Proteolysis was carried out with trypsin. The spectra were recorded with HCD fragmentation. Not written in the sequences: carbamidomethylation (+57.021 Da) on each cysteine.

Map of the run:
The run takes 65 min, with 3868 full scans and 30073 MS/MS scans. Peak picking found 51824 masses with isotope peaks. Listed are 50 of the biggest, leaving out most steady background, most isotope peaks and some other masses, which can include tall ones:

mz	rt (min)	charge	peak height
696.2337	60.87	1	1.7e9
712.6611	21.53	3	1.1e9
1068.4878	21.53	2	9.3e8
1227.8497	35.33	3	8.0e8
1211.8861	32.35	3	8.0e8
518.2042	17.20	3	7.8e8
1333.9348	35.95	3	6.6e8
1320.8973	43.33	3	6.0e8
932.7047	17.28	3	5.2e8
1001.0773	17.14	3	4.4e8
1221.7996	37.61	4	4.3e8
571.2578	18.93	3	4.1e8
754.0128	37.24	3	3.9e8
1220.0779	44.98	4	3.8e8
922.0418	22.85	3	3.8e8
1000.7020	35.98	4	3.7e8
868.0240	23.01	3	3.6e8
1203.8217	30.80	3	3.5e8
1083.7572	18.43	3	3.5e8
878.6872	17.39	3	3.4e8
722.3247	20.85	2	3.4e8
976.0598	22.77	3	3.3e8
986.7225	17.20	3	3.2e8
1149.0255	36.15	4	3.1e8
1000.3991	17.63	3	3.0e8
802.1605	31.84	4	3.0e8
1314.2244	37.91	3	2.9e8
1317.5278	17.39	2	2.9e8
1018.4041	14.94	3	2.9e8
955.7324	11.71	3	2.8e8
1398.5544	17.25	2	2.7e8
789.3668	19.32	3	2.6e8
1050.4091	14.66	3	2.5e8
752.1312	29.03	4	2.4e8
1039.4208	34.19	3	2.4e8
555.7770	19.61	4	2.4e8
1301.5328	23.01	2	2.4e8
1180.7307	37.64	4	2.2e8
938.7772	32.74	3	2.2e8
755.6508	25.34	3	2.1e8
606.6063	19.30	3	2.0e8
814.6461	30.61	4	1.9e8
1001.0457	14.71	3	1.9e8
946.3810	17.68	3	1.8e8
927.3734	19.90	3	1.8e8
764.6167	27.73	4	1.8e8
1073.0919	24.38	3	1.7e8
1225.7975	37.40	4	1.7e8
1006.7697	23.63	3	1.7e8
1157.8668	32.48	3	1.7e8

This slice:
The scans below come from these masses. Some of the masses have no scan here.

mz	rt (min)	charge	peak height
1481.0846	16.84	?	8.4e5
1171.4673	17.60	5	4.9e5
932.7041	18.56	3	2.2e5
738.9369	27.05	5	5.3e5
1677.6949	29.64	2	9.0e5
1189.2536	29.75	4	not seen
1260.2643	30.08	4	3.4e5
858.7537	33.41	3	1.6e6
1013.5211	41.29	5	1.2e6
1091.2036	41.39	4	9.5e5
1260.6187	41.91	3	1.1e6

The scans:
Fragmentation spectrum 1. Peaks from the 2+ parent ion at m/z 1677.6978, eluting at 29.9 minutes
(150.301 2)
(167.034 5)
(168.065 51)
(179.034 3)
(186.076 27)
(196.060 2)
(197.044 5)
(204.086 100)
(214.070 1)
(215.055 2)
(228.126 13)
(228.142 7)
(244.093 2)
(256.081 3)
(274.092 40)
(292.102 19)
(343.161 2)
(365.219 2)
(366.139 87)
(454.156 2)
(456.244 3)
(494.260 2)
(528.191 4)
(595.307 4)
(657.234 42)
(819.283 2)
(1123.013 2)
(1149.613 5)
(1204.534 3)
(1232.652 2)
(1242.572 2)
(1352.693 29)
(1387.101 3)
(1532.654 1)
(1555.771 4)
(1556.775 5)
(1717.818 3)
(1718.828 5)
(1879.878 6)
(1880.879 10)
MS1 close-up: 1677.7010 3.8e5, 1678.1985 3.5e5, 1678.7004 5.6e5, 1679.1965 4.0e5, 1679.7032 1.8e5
Identified fragments: no ion series assigned
Rank 1: unknown

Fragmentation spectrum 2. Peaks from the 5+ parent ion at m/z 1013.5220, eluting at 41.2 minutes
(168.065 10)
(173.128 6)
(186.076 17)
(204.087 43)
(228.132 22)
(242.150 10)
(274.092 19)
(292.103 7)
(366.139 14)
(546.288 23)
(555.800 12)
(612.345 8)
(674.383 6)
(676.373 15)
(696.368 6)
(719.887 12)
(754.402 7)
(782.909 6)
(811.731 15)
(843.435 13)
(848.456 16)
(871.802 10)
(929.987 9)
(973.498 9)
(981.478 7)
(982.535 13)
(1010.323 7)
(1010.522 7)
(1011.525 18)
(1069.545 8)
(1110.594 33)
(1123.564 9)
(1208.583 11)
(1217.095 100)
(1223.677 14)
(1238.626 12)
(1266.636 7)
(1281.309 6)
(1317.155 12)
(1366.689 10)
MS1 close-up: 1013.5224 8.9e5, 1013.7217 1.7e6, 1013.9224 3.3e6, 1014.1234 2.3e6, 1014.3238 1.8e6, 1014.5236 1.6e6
Identified fragments: no ion series assigned
Rank 1: no confident match

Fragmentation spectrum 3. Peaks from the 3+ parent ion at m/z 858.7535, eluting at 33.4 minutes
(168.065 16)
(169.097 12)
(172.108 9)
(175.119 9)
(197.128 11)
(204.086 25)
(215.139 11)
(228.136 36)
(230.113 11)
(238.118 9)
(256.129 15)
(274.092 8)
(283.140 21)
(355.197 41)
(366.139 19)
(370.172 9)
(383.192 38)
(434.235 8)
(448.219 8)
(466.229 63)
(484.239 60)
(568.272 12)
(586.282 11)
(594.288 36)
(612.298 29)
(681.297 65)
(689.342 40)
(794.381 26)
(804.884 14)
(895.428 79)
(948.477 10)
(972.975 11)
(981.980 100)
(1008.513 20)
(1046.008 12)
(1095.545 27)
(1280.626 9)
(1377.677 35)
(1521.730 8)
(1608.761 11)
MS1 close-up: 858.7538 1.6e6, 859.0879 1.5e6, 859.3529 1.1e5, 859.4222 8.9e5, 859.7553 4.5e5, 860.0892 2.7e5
Identified fragments: no ion series assigned
Rank 1: not identified

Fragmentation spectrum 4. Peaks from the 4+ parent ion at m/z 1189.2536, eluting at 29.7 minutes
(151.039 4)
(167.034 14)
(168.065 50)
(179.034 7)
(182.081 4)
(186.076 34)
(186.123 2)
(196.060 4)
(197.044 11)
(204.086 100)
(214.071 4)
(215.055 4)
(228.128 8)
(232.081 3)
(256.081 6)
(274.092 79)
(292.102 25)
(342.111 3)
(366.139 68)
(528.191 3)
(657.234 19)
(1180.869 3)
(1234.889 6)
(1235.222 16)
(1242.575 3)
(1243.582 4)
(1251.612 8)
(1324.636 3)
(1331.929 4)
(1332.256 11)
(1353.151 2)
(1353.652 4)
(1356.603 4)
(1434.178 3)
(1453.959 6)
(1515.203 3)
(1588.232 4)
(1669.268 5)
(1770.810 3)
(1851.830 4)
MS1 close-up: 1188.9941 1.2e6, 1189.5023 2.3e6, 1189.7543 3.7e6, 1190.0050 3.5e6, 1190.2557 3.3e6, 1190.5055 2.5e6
Identified fragments: no ion series assigned
Rank 1: unknown

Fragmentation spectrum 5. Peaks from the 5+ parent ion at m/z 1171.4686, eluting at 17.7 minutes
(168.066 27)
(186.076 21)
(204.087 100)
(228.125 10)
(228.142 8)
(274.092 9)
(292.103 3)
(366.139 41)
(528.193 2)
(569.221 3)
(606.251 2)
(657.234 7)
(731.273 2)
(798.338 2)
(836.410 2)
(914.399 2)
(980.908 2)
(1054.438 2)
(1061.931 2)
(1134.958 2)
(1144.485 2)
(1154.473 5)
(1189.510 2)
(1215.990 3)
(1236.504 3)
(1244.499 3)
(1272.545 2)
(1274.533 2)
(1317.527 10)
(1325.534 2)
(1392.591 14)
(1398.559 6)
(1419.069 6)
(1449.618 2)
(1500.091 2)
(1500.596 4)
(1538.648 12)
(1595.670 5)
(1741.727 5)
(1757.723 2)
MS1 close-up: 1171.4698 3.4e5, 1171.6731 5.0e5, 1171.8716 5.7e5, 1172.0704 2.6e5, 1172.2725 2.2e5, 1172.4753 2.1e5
Identified fragments: no ion series assigned
Rank 1: no reliable match

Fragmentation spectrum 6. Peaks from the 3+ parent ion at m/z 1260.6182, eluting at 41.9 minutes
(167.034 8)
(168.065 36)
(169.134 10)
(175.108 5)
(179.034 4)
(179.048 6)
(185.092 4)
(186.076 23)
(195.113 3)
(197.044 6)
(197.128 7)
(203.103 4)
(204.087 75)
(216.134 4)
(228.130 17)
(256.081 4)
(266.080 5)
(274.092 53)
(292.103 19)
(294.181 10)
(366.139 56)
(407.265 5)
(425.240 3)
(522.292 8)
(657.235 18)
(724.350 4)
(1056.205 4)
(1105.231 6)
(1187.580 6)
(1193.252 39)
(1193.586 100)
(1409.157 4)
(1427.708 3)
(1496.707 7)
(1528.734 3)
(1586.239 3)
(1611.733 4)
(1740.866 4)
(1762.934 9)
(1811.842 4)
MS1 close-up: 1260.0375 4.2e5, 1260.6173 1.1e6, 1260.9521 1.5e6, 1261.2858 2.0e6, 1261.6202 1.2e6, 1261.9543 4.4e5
Identified fragments: no ion series assigned
Rank 1: no peptide assigned

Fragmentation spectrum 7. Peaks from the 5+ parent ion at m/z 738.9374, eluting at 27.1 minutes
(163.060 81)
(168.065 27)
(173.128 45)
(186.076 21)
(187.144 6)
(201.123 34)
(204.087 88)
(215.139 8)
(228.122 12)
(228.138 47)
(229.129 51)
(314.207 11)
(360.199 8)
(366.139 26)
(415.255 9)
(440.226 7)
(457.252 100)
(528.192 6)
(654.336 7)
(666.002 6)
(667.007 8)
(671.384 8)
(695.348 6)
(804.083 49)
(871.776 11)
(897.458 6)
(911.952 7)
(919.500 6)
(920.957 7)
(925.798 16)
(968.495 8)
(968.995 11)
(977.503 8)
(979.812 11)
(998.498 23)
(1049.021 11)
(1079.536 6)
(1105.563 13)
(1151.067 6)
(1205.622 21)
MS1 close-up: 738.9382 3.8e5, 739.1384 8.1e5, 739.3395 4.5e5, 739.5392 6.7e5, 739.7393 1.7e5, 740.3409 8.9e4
Identified fragments: no ion series assigned
Rank 1: no reliable match

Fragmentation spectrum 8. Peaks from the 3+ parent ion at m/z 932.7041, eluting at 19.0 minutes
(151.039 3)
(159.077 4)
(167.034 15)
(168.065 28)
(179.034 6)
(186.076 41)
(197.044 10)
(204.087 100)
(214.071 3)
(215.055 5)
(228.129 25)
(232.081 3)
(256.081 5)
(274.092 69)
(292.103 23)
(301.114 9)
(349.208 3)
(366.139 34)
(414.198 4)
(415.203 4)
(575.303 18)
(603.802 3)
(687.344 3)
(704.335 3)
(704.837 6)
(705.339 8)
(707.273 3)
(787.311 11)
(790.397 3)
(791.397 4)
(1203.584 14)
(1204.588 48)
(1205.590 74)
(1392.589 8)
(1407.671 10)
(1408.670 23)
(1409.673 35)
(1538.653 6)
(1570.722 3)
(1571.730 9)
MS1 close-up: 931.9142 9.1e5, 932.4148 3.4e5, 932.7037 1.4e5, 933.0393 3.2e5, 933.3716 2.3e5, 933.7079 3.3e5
Identified fragments: no ion series assigned
Rank 1: no confident match

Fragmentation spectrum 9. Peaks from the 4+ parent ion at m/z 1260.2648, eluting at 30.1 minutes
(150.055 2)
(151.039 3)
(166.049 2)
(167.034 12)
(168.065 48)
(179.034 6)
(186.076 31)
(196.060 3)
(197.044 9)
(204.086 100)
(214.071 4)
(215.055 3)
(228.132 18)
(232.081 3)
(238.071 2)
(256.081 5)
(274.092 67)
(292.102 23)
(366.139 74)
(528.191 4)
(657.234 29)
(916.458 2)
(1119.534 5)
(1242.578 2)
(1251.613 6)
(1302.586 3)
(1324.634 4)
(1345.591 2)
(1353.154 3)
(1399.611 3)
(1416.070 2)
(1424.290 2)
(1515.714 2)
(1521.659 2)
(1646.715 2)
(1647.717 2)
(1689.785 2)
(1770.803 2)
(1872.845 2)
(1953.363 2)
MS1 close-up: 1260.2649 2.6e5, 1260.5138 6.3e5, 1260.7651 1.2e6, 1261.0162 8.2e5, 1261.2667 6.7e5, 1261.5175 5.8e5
Identified fragments: no ion series assigned
Rank 1: none found

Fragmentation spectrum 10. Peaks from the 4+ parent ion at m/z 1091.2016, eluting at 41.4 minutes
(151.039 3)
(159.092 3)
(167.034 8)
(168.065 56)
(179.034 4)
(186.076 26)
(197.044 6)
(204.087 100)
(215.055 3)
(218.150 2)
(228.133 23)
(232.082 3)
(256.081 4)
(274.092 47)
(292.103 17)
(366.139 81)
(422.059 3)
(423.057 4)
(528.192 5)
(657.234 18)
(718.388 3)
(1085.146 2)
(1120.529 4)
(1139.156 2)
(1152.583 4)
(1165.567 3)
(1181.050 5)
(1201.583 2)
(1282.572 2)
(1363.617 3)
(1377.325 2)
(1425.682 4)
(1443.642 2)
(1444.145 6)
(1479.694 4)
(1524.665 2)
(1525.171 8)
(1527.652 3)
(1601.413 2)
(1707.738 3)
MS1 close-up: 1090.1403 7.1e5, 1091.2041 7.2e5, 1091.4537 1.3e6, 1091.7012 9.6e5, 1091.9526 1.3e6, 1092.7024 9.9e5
Identified fragments: no ion series assigned
Rank 1: not identified

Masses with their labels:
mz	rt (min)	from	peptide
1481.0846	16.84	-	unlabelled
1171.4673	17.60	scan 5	unlabelled
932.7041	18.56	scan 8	unlabelled
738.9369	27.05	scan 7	unlabelled
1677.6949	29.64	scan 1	unlabelled
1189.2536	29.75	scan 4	unlabelled
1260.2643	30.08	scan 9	unlabelled
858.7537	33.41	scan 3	unlabelled
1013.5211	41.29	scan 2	unlabelled
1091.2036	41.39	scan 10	unlabelled
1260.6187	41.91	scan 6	unlabelled